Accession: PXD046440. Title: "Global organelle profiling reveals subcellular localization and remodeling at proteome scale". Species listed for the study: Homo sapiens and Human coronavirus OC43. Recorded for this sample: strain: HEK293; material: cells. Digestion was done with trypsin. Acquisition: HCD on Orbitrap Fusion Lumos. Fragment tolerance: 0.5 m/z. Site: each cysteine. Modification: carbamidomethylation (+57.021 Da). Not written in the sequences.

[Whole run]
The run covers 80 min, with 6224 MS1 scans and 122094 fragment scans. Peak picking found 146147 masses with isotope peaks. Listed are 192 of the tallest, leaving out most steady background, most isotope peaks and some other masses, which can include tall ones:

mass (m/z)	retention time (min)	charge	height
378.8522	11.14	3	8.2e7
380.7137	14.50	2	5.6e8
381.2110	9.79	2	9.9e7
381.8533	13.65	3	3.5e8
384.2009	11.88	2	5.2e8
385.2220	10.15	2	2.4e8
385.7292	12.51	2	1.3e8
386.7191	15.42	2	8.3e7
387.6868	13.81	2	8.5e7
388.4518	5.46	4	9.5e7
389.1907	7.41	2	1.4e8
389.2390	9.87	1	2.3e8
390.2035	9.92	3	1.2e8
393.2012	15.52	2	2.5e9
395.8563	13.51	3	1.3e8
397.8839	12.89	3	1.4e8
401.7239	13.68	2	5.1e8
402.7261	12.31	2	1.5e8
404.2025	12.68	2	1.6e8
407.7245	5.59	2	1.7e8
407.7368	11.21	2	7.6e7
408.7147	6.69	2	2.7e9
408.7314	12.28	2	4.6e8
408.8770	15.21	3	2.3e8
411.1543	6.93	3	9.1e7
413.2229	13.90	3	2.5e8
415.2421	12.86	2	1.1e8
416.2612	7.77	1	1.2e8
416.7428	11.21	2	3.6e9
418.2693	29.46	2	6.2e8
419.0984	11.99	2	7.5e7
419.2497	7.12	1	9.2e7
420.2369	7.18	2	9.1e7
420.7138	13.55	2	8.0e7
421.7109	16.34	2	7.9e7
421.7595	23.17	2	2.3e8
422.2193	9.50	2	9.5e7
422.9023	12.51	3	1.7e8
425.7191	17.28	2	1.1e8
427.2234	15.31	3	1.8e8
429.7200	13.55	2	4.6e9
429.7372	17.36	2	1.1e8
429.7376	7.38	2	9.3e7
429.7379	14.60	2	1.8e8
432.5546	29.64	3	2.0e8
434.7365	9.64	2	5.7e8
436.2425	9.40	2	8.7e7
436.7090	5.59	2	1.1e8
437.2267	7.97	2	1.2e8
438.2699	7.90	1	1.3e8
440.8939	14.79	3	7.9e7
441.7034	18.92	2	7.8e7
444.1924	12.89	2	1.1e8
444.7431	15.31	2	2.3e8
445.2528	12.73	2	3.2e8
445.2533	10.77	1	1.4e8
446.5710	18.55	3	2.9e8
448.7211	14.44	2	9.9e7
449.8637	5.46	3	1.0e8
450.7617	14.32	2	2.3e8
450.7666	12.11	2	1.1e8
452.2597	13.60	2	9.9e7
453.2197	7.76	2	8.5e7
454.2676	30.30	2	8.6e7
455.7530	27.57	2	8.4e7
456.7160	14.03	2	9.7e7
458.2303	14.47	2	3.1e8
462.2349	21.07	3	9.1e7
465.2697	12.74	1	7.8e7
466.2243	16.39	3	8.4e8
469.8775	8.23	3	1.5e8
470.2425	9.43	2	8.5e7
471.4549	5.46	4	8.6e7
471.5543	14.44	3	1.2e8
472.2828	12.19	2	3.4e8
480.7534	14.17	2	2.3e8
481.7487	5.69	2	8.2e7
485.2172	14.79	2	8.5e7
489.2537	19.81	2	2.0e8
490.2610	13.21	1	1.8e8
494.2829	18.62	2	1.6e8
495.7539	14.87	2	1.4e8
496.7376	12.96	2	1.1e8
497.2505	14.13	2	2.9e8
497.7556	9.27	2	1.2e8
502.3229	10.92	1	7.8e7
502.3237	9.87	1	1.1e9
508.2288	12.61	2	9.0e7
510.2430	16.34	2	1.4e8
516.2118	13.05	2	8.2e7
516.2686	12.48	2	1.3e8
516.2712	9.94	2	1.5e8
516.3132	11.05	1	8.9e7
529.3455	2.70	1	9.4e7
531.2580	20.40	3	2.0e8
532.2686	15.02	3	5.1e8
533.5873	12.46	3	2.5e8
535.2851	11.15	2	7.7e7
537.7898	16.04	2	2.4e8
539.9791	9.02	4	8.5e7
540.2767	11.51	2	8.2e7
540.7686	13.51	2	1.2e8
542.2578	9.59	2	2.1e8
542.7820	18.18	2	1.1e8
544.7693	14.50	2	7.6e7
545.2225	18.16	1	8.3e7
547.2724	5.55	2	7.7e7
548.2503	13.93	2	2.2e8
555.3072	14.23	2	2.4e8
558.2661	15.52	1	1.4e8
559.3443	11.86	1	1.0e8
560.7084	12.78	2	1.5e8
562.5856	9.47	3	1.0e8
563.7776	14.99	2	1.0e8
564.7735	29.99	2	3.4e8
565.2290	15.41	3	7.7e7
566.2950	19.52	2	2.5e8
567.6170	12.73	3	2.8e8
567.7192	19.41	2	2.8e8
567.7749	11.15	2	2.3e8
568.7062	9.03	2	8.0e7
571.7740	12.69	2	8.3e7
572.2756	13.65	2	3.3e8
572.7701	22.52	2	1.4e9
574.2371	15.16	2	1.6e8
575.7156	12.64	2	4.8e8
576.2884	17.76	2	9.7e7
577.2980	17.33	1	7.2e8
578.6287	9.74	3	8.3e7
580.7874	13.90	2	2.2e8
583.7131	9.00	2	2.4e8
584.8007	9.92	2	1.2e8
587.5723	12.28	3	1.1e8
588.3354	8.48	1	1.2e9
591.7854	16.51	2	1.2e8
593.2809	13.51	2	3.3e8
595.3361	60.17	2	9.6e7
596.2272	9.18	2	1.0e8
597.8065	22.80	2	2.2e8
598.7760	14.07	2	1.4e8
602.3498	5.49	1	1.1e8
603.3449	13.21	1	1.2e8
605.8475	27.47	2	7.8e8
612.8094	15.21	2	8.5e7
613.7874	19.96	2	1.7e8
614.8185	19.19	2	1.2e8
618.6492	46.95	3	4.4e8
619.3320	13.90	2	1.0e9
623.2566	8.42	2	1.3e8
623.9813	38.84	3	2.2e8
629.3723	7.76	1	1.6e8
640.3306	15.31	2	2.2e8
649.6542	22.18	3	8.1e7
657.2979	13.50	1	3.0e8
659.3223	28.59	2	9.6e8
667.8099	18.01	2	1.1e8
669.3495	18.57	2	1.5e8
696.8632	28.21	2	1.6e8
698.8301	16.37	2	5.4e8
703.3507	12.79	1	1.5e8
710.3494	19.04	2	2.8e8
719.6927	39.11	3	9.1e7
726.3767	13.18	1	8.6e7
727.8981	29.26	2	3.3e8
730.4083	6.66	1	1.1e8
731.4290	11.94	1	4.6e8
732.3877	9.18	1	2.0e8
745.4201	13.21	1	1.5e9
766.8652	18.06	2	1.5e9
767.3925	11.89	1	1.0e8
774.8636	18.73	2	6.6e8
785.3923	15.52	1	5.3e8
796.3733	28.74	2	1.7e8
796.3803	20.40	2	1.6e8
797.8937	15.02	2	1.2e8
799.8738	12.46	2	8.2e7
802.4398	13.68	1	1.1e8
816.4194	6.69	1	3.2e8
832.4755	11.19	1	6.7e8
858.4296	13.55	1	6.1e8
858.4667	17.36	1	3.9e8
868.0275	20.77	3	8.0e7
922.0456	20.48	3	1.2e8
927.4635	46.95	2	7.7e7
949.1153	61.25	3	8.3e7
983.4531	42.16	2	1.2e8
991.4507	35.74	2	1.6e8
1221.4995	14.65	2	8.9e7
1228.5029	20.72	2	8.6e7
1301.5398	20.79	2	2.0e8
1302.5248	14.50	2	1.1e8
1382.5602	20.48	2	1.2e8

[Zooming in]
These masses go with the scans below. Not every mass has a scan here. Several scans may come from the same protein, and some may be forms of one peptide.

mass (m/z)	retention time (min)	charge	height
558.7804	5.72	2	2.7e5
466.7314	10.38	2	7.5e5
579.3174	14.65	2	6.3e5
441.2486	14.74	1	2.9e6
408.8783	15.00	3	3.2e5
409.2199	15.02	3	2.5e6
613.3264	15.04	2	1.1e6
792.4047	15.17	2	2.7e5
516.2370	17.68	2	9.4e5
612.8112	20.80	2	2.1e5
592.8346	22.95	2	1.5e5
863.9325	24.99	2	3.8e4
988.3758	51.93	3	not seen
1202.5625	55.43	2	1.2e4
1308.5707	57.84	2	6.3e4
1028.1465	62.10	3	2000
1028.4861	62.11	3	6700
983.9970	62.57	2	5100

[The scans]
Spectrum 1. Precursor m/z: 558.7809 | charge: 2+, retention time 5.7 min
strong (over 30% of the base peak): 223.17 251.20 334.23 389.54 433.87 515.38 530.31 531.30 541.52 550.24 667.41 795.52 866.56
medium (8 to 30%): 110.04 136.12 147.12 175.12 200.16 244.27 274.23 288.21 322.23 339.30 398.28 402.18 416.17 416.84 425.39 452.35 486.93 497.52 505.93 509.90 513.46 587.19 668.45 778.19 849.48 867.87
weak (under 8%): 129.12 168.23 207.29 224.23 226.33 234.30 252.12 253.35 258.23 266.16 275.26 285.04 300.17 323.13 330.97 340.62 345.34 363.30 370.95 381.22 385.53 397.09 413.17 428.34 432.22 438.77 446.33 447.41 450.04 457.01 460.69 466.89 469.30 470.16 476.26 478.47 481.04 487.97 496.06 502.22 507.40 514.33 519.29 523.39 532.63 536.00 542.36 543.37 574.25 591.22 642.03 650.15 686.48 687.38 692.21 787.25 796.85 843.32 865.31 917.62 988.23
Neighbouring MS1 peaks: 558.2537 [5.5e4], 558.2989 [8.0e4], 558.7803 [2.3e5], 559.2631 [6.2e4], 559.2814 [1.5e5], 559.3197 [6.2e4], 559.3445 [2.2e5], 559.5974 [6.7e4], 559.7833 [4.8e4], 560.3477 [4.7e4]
Proposed peptide: AGGALCANGAVR
Estimated confidence: 90%
Close rivals: -
Protein: 5-hydroxytryptamine receptor 1A (HTR1A, P08908)
Explained peaks:
- 129.12: b2
- 175.12: y1
- 274.23: y2
- 345.34: y3
- 402.18: y4
- 530.31: b6
- 550.24: p-H2O(2+)
- 587.19: y6

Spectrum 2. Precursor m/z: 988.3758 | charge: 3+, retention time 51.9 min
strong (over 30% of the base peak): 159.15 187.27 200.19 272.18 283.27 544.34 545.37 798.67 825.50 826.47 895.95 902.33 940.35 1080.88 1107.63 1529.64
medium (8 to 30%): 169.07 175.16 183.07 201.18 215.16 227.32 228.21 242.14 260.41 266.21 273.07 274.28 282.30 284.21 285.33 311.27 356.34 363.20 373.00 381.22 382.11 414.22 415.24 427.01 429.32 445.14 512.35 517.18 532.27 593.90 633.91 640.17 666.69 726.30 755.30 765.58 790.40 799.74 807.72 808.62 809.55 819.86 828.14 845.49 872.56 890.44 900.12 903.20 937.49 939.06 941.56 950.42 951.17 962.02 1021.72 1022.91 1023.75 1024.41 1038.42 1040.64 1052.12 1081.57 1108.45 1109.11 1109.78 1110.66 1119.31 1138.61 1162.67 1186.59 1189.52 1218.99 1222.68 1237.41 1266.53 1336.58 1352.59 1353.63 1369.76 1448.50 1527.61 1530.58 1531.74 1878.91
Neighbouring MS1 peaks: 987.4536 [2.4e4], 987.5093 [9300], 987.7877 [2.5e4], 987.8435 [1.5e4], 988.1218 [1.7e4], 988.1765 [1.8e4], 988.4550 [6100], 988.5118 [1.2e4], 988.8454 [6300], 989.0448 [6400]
Proposed peptide: unassigned

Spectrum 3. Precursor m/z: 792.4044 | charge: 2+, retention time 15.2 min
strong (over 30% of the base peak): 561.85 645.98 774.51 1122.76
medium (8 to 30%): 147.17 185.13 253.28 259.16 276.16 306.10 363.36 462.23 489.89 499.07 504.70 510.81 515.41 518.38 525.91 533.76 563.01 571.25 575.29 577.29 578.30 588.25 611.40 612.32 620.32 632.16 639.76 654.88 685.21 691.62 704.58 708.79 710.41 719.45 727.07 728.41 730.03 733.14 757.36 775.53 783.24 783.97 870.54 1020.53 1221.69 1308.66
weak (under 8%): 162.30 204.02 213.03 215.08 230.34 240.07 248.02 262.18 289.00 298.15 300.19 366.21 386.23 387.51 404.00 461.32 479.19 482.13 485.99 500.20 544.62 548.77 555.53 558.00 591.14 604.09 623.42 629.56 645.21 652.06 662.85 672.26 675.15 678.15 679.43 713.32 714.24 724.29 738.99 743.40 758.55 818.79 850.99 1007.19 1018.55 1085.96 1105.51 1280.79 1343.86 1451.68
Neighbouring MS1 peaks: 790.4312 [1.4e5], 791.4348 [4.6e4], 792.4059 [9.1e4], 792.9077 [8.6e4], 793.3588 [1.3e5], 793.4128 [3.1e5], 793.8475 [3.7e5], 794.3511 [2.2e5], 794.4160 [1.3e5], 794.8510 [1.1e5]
Proposed peptide: RLTEQELHDVSEK
Estimated confidence: 99%
Close rivals: -
Protein: Centrosomal protein of 95 kDa (CEP95, Q96GE4)
Explained peaks:
- 147.17: y1
- 253.28: b2-NH3
- 259.16: y2-NH3
- 276.16: y2
- 363.36: y3
- 462.23: y4
- 561.85: b9(2+)
- 577.29: y5
- 611.40: b5-NH3
- 645.98: b11-H2O(2+)
- 719.45: b12(2+)
- 757.36: b6
- 758.55: b6 13C
- 870.54: b7
- 1105.51: b9-NH3
- 1122.76: b9
- 1221.69: b10
- 1280.79: a11
- 1308.66: b11

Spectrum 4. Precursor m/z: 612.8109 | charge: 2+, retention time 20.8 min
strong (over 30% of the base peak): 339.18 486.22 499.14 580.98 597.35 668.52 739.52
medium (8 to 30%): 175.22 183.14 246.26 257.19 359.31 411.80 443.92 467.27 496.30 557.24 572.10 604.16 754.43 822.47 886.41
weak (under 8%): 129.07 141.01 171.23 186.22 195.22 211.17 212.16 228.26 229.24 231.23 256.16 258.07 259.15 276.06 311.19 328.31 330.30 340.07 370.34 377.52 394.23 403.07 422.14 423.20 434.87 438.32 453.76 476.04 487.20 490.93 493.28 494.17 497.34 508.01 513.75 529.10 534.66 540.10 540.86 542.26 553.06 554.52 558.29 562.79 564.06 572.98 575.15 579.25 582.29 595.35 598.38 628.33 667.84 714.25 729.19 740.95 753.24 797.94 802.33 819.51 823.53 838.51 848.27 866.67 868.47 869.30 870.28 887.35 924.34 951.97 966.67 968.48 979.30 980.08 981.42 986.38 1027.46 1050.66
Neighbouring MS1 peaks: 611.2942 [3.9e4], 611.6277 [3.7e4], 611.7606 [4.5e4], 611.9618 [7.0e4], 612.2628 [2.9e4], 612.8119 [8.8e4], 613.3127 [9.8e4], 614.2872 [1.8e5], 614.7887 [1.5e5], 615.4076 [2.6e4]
Proposed peptide: (pyro)-QVQM(ox)AATHIAR
Estimated confidence: 99%
Close rivals: -
Protein: Transcription initiation factor IIB (GTF2B, Q00403)
Explained peaks:
- 175.22: y1
- 183.14: a2
- 211.17: b2
- 246.26: y2
- 311.19: a3
- 339.18: b3
- 359.31: y3
- 443.92: y8(2+)
- 486.22: b4
- 487.20: b4 13C
- 496.30: y4
- 497.34: y4 13C
- 557.24: b5
- 558.29: b5 13C
- 597.35: y5
- 598.38: y5 13C
- 604.16: p-H2O(2+)
- 628.33: b6
- 668.52: y6
- 729.19: b7
- 739.52: y7
- 868.47: y8-H2O
- 886.41: y8
- 887.35: y8 13C
- 1050.66: b10

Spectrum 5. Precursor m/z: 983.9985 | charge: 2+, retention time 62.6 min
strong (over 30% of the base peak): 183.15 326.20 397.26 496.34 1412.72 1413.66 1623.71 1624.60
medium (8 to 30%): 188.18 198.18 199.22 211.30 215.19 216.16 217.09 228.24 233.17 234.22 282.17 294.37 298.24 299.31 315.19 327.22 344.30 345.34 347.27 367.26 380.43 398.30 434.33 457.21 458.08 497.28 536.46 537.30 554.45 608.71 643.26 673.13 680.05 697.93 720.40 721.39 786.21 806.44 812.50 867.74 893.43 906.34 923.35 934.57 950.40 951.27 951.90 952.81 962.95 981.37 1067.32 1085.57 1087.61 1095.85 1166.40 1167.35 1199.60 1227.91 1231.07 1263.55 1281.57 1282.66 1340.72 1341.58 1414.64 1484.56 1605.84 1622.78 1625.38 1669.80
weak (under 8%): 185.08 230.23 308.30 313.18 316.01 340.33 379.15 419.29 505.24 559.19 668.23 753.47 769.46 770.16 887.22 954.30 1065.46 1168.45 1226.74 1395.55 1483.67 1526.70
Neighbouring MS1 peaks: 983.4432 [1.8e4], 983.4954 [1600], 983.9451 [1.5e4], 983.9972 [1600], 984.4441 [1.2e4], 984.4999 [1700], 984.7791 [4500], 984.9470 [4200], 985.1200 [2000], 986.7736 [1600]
Proposed peptide: SPISVAAAAIYMASQ(deam)ASAEK
Estimated confidence: 75%
Close rivals: -
Protein: Transcription initiation factor IIB (GTF2B, Q00403), if the peptide is right
Explained peaks:
- 185.08: b2
- 298.24: b3
- 347.27: y3
- 367.26: b4-H2O
- 434.33: y4
- 505.24: y5
- 537.30: b6-H2O
- 721.39: y7
- 906.34: y9-NH3
- 923.35: y9
- 1199.60: y11
- 1341.58: y13
- 1395.55: y14-NH3
- 1412.72: y14
- 1483.67: y15
- 1669.80: y17

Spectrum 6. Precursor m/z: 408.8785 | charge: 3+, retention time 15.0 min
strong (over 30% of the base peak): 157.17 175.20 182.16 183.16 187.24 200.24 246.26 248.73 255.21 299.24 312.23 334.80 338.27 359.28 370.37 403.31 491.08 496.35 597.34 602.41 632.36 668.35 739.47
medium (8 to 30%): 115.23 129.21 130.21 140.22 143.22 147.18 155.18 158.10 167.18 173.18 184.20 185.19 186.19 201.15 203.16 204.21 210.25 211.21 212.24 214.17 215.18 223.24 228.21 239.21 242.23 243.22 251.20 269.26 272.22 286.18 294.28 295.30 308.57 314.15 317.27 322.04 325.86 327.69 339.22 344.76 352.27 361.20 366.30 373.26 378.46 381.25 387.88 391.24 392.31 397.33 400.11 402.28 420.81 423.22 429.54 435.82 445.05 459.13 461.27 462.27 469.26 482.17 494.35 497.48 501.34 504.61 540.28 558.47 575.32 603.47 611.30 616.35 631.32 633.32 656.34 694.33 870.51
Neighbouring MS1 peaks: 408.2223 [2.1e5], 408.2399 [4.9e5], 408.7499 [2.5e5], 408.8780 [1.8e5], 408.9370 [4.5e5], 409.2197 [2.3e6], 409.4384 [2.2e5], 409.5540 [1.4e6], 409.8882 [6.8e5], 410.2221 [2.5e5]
Same neutral mass as scan 4, at another charge, but 6 min earlier. The peaks in common include scan 4's b2, y1, y2, y3, y4, y5, y6 and y7.
Proposed peptide: (pyro)-QVQM(ox)AATHIAR
Estimated confidence: 90%
Close rivals: -
Protein: Transcription initiation factor IIB (GTF2B, Q00403)
Explained peaks:
- 157.17: y1-H2O
- 175.20: y1
- 183.16: a2
- 211.21: b2
- 228.21: y2-H2O
- 246.26: y2
- 248.73: y4(2+)
- 299.24: y5(2+)
- 334.80: y6(2+)
- 359.28: y3
- 370.37: y7(2+)
- 403.31: p-H2O(3+)
- 469.26: b4-NH3
- 496.35: y4
- 497.48: y4 13C
- 597.34: y5
- 668.35: y6
- 739.47: y7

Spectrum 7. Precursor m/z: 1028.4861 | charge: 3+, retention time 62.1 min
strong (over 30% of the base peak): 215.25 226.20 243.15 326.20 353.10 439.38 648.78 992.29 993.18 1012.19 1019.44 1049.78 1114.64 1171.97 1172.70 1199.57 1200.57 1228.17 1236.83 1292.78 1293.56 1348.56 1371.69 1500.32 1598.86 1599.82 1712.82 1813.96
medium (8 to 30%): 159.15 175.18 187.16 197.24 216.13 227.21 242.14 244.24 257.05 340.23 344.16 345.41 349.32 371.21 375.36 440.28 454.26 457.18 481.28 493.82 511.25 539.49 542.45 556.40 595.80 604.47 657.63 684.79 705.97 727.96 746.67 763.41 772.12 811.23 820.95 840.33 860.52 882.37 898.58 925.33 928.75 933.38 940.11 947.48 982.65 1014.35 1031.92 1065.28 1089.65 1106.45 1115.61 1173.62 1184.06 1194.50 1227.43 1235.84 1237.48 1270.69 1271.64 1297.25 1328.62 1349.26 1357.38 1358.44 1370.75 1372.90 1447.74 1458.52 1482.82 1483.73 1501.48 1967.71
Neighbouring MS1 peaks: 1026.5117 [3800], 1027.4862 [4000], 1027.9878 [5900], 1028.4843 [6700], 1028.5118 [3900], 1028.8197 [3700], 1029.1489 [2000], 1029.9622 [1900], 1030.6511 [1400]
Proposed peptide: EIQQLQDMITQNDDDVFFRELEAER isolated at M+1
Estimated confidence: 70%
Close rivals: EIQQLQDMITQN(deam)DDDVFFRELEAER, 5%; EIQQLQ(deam)DMITQNDDDVFFRELEAER, 5%
Protein: Centrosomal protein of 95 kDa (CEP95, Q96GE4)
Explained peaks for the first candidate:
- 175.18: y1
- 215.25: a2
- 243.15: b2
- 353.10: b3-H2O
- 371.21: b3
- 375.36: y3
- 481.28: b4-H2O
- 705.97: y11(2+)
- 763.41: y12(2+)
- 820.95: y13(2+)
- 992.29: y16(2+)
- 1114.64: y18(2+)
- 1171.97: y19(2+)
- 1200.57: b10
- 1292.78: y21(2+)
- 1328.62: b11

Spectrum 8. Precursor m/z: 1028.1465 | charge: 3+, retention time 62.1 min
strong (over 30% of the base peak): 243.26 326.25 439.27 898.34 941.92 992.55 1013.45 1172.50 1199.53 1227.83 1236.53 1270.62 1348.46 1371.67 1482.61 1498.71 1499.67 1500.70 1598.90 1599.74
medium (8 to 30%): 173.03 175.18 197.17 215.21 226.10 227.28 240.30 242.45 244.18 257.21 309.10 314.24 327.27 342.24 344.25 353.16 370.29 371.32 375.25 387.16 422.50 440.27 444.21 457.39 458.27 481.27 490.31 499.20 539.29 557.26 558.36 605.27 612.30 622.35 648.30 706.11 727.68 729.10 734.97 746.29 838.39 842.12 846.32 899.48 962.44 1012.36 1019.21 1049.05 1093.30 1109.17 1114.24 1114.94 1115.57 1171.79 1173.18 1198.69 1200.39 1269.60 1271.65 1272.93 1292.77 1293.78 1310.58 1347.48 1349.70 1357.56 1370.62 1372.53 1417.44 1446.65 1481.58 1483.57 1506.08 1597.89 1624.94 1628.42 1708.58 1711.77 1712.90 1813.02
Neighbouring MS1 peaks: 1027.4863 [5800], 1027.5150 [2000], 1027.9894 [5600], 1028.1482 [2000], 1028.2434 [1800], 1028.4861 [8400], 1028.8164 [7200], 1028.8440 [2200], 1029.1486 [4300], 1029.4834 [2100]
Proposed peptide: EIQQLQDMITQNDDDVFFRELEAER
Estimated confidence: 99%
Close rivals: -
Protein: Centrosomal protein of 95 kDa (CEP95, Q96GE4)
Explained peaks:
- 175.18: y1
- 215.21: a2
- 243.26: b2
- 353.16: b3-H2O
- 375.25: y3
- 481.27: b4-H2O
- 499.20: b4
- 612.30: b5
- 648.30: y10(2+)
- 706.11: y11(2+)
- 746.29: y6
- 838.39: b7-NH3
- 941.92: y15(2+)
- 992.55: y16(2+)
- 1049.05: y17(2+)
- 1114.94: y18(2+)
- 1172.50: y19(2+)
- 1236.53: y20(2+)
- 1292.77: y21(2+)
- 1310.58: b11-H2O

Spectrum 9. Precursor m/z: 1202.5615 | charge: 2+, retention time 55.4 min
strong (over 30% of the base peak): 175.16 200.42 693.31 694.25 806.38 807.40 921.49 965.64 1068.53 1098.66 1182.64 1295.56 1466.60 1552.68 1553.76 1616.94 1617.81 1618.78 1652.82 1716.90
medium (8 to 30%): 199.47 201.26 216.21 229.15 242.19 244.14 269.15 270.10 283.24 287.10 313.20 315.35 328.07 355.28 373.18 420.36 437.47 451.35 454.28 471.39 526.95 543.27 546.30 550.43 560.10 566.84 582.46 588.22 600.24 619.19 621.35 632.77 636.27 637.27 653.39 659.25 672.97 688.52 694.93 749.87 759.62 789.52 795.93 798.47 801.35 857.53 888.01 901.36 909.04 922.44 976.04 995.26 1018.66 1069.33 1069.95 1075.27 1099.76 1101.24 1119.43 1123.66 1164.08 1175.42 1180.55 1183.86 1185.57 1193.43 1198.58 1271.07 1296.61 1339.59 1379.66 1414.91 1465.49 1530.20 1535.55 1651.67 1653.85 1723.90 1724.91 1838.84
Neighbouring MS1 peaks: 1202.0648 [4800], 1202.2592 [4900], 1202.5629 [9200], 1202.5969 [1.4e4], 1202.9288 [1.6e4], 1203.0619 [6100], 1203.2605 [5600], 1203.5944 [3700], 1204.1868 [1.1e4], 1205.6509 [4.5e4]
Proposed peptide: AQSSQDAVSSM(ox)NLFDLGGQYLR isolated at M+1
Estimated confidence: 45%
Close rivals: AQSSQDAVSSM(ox)N(deam)LFDLGGQYLR, 30%; AQSSQDAVSSM(ox)NLFDLGGQ(deam)YLR, 5%
Protein: Poly(U)-binding-splicing factor PUF60 (PUF60, Q9UHX1), if the peptide is right
Explained peaks for the first candidate:
- 175.16: y1
- 269.15: b3-H2O
- 287.10: b3
- 451.35: y3
- 600.24: b6-NH3
- 636.27: y5
- 688.52: b7
- 693.31: y6
- 806.38: y7
- 807.40: y7 13C
- 921.49: y8
- 922.44: y8 13C
- 1068.53: y9
- 1295.56: y11
- 1296.61: y11 13C
- 1616.94: y14

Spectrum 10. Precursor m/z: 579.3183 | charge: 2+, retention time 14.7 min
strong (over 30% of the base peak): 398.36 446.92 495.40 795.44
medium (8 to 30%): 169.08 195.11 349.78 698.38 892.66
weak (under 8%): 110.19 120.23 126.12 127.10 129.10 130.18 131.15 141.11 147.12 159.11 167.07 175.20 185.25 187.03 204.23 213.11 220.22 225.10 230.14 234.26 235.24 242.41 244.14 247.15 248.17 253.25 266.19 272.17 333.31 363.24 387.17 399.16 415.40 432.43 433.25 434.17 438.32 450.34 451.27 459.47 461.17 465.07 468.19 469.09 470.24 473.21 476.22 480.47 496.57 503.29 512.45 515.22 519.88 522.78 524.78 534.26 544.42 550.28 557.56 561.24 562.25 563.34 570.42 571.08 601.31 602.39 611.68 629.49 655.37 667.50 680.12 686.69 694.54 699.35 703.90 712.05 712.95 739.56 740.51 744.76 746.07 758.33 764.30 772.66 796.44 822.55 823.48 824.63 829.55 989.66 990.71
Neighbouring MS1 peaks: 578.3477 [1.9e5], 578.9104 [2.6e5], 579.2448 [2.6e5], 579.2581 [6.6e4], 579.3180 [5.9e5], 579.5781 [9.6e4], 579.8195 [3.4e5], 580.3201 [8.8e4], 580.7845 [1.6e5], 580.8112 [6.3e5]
Proposed peptide: PAPPPPPAASAGK
Estimated confidence: 99%
Close rivals: -
Protein: Tyrosine-protein kinase ABL1 (ABL1, P00519)
Explained peaks:
- 129.10: y1-H2O
- 141.11: a2
- 147.12: y1
- 169.08: b2
- 248.17: b3-H2O
- 266.19: b3
- 349.78: y8(2+)
- 363.24: b4
- 398.36: y9(2+)
- 446.92: y10(2+)
- 495.40: y11(2+)
- 570.42: p-H2O(2+)
- 601.31: y7
- 698.38: y8
- 699.35: y8 13C
- 795.44: y9
- 796.44: b9
- 892.66: y10
- 989.66: y11
- 990.71: y11 13C

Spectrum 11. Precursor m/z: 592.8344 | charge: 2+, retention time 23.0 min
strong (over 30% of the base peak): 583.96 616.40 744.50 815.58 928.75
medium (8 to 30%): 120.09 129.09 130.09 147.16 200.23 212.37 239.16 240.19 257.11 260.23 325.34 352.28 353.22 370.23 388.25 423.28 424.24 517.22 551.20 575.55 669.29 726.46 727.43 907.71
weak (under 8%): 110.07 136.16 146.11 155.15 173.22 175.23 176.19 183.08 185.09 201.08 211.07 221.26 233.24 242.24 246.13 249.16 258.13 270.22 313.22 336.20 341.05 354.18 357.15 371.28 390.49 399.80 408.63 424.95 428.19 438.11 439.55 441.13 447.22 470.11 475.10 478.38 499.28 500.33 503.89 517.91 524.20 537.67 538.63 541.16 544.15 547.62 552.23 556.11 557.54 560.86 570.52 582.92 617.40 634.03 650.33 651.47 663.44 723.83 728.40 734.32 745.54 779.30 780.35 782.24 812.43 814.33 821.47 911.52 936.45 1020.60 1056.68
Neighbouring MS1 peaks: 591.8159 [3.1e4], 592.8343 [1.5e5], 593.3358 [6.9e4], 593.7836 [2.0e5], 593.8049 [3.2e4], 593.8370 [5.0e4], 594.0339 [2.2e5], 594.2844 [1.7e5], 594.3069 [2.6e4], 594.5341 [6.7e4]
Proposed peptide: QQIAQVEQLK
Estimated confidence: 99%
Close rivals: -
Protein: Centrosomal protein of 95 kDa (CEP95, Q96GE4)
Explained peaks:
- 129.09: y1-H2O
- 147.16: y1
- 239.16: b2-H2O
- 240.19: b2-NH3
- 242.24: y2-H2O
- 257.11: b2
- 260.23: y2
- 352.28: b3-H2O
- 353.22: b3-NH3
- 354.18: b3-NH3 13C
- 370.23: b3
- 388.25: y3
- 423.28: b4-H2O
- 424.24: b4-NH3
- 499.28: y4-H2O
- 517.22: y4
- 583.96: p-H2O(2+)
- 616.40: y5
- 617.40: y5 13C
- 650.33: b6-H2O
- 726.46: y6-H2O
- 727.43: y6-NH3
- 728.40: y6-NH3 13C
- 744.50: y6
- 745.54: y6 13C
- 815.58: y7
- 911.52: y8-NH3
- 928.75: y8
- 1020.60: b9-H2O
- 1056.68: y9

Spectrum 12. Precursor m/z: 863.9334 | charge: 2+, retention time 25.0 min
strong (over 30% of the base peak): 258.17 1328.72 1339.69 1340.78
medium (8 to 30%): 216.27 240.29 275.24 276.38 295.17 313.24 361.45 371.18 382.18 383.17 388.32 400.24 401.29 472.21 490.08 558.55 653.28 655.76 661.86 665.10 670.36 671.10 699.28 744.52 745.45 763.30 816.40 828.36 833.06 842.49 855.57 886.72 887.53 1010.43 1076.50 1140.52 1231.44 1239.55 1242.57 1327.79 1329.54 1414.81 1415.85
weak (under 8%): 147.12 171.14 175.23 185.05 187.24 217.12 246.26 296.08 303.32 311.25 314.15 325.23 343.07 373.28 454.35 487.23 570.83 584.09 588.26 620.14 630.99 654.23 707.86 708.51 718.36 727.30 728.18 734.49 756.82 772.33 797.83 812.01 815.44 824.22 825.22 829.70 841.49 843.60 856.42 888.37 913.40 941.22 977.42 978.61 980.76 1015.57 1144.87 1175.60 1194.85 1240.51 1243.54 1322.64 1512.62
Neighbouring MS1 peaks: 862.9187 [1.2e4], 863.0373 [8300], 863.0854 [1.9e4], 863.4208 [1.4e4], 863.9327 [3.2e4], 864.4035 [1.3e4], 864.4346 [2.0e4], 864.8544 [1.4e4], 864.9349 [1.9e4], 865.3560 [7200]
Proposed peptide: PSQSPSQEAAGEAVLGAK
Estimated confidence: 99%
Close rivals: -
Protein: Tyrosine-protein kinase ABL1 (ABL1, P00519)
Explained peaks:
- 147.12: y1
- 185.05: b2
- 258.17: y3-NH3
- 275.24: y3
- 295.17: b3-H2O
- 313.24: b3
- 382.18: b4-H2O
- 383.17: b4-NH3
- 388.32: y4
- 400.24: b4
- 558.55: y6
- 744.52: y8
- 841.49: b8
- 1015.57: y11
- 1322.64: b14-NH3
- 1327.79: y14
- 1339.69: b14
- 1340.78: b14 13C
- 1414.81: y15

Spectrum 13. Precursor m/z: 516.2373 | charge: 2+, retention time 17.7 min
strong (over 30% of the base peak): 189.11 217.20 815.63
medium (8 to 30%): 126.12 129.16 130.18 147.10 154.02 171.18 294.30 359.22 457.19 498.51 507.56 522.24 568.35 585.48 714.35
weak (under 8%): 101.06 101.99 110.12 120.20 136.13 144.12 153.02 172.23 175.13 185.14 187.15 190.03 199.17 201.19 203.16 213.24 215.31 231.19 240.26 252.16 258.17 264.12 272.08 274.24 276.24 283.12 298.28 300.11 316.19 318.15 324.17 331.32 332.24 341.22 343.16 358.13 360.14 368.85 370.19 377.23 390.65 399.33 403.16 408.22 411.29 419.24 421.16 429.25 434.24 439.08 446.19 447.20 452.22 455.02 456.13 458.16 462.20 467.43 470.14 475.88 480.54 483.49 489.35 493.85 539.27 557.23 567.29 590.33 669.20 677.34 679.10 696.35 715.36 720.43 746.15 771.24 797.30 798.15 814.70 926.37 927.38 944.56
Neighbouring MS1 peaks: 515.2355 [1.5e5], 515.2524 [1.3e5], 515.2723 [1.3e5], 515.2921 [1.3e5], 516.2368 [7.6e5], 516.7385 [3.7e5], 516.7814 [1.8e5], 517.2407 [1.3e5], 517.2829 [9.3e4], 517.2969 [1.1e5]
Proposed peptide: SETEQYFK
Estimated confidence: 99%
Close rivals: -
Protein: Centrosomal protein of 95 kDa (CEP95, Q96GE4)
Explained peaks:
- 120.20: F immonium
- 129.16: y1-H2O
- 136.13: Y immonium
- 147.10: y1
- 189.11: a2
- 199.17: b2-H2O
- 217.20: b2
- 294.30: y2
- 318.15: b3
- 429.25: b4-H2O
- 457.19: y3
- 458.16: y3 13C
- 507.56: p-H2O(2+)
- 568.35: y4-NH3
- 585.48: y4
- 714.35: y5
- 715.36: y5 13C
- 720.43: b6-H2O
- 815.63: y6
- 944.56: y7

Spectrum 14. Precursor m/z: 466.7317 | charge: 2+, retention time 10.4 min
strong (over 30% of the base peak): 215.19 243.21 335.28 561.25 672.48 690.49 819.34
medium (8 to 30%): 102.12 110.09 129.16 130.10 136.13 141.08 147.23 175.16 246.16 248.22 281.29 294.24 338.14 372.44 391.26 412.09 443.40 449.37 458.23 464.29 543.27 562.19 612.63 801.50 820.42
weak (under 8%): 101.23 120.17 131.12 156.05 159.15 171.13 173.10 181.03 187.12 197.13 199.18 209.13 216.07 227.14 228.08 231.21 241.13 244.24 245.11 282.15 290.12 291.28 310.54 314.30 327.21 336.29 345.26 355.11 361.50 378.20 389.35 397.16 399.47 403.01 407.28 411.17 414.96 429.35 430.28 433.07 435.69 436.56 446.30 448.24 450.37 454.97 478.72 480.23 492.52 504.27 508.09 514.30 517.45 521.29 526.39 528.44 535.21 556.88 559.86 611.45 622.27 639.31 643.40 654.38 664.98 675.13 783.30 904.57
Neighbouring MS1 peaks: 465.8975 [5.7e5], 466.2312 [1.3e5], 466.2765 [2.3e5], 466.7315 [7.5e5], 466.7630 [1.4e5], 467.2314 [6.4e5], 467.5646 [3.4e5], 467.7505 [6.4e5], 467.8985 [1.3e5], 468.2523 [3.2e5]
Proposed peptide: LEEPESTK
Estimated confidence: 99%
Close rivals: -
Protein: Centrosomal protein of 95 kDa (CEP95, Q96GE4)
Explained peaks:
- 129.16: y1-H2O
- 147.23: y1
- 215.19: a2
- 231.21: y2-NH3
- 243.21: b2
- 248.22: y2
- 281.29: y5(2+)
- 335.28: y3
- 446.30: y4-H2O
- 464.29: y4
- 543.27: y5-H2O
- 561.25: y5
- 562.19: y5 13C
- 690.49: y6
- 801.50: y7-H2O
- 819.34: y7
- 820.42: y7 13C

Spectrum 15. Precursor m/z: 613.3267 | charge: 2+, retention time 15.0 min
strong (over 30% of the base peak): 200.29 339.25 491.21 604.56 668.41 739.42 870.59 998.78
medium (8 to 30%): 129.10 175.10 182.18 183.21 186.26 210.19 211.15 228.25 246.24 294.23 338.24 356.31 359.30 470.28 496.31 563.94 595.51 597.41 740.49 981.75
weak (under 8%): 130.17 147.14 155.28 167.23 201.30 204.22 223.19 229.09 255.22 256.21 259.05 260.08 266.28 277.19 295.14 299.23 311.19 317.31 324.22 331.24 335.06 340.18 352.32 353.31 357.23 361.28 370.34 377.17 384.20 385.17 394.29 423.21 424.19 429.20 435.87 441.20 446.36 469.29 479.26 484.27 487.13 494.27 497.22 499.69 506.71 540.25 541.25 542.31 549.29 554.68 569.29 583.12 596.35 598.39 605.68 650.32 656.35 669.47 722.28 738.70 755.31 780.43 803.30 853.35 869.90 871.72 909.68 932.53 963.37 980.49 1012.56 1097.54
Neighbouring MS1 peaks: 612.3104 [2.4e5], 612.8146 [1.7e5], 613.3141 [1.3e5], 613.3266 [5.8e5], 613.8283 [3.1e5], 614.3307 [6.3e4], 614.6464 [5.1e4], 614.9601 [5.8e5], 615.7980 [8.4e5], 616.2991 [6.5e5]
Against scan 6, this peptide measures about 1.03 Da heavier. Recurring here: scan 6's y1, y2, y3, y4, y5, y6 and y7.
Proposed peptide: QVQMAATHIAR
Estimated confidence: 99%
Close rivals: -
Protein: Transcription initiation factor IIB (GTF2B, Q00403)
Explained peaks:
- 175.10: y1
- 200.29: a2
- 210.19: b2-H2O
- 228.25: b2
- 246.24: y2
- 338.24: b3-H2O
- 339.25: b3-NH3
- 356.31: b3
- 357.23: b3 13C
- 359.30: y3
- 469.29: b4-H2O
- 470.28: b4-NH3
- 491.21: b9(2+) or y9-H2O(2+)
- 496.31: y4
- 497.22: y4 13C
- 597.41: y5
- 598.39: y5 13C
- 604.56: p-H2O(2+)
- 668.41: y6
- 669.47: y6 13C
- 739.42: y7
- 740.49: y7 13C
- 870.59: y8
- 871.72: y8 13C
- 998.78: y9

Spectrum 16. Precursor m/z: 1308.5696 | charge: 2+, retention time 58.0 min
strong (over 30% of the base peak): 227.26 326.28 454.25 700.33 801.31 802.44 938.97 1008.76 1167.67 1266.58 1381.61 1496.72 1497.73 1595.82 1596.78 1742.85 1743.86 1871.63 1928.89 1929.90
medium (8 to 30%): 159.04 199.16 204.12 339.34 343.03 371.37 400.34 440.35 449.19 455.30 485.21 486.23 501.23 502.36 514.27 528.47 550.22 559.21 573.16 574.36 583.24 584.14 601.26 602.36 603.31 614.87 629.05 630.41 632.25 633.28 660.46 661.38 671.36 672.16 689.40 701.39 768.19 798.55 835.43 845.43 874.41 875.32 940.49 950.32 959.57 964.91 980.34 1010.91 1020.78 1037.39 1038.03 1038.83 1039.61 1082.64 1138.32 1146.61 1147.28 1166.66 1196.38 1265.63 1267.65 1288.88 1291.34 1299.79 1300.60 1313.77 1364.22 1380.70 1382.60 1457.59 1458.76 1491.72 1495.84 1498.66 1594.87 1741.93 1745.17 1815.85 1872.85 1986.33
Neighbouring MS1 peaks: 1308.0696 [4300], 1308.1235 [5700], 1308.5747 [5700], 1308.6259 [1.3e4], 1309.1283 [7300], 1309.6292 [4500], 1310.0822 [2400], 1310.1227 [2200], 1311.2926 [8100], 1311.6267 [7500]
Proposed peptide: unidentified

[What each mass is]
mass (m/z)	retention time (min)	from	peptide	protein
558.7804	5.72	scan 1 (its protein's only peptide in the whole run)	AGGALCANGAVR	HTR1A (rests on one peptide)
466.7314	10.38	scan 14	LEEPESTK	CEP95
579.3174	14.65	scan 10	PAPPPPPAASAGK	ABL1
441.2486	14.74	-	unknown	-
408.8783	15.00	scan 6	(pyro)-QVQM(ox)AATHIAR	GTF2B
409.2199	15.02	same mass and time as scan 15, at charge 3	QVQMAATHIAR	GTF2B
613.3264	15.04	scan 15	QVQMAATHIAR	GTF2B
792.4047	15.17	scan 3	RLTEQELHDVSEK	CEP95
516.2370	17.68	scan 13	SETEQYFK	CEP95
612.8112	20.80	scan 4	(pyro)-QVQM(ox)AATHIAR	GTF2B
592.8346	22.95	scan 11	QQIAQVEQLK	CEP95
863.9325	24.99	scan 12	PSQSPSQEAAGEAVLGAK	ABL1
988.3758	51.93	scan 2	unknown	-
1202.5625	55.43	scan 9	AQSSQDAVSSM(ox)NLFDLGGQYLR isolated at M+1 (only a guess)	PUF60, if the peptide is right
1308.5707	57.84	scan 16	unknown	-
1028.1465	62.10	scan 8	EIQQLQDMITQNDDDVFFRELEAER	CEP95
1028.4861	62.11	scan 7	EIQQLQDMITQNDDDVFFRELEAER isolated at M+1 (modification uncertain)	CEP95
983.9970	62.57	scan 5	SPISVAAAAIYMASQ(deam)ASAEK (uncertain)	GTF2B, if the peptide is right

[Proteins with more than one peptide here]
- Scans 3, 7, 8, 11, 13 and 14: 5 peptides of Centrosomal protein of 95 kDa (CEP95, Q96GE4). These scans cover residues 123-130, 138-145, 362-374, 589-598 and 779-803 of its 821 residues.
- Scans 10 and 12: 2 peptides of Tyrosine-protein kinase ABL1 (ABL1, P00519). These scans cover residues 897-909 and 914-931 of its 1130 residues.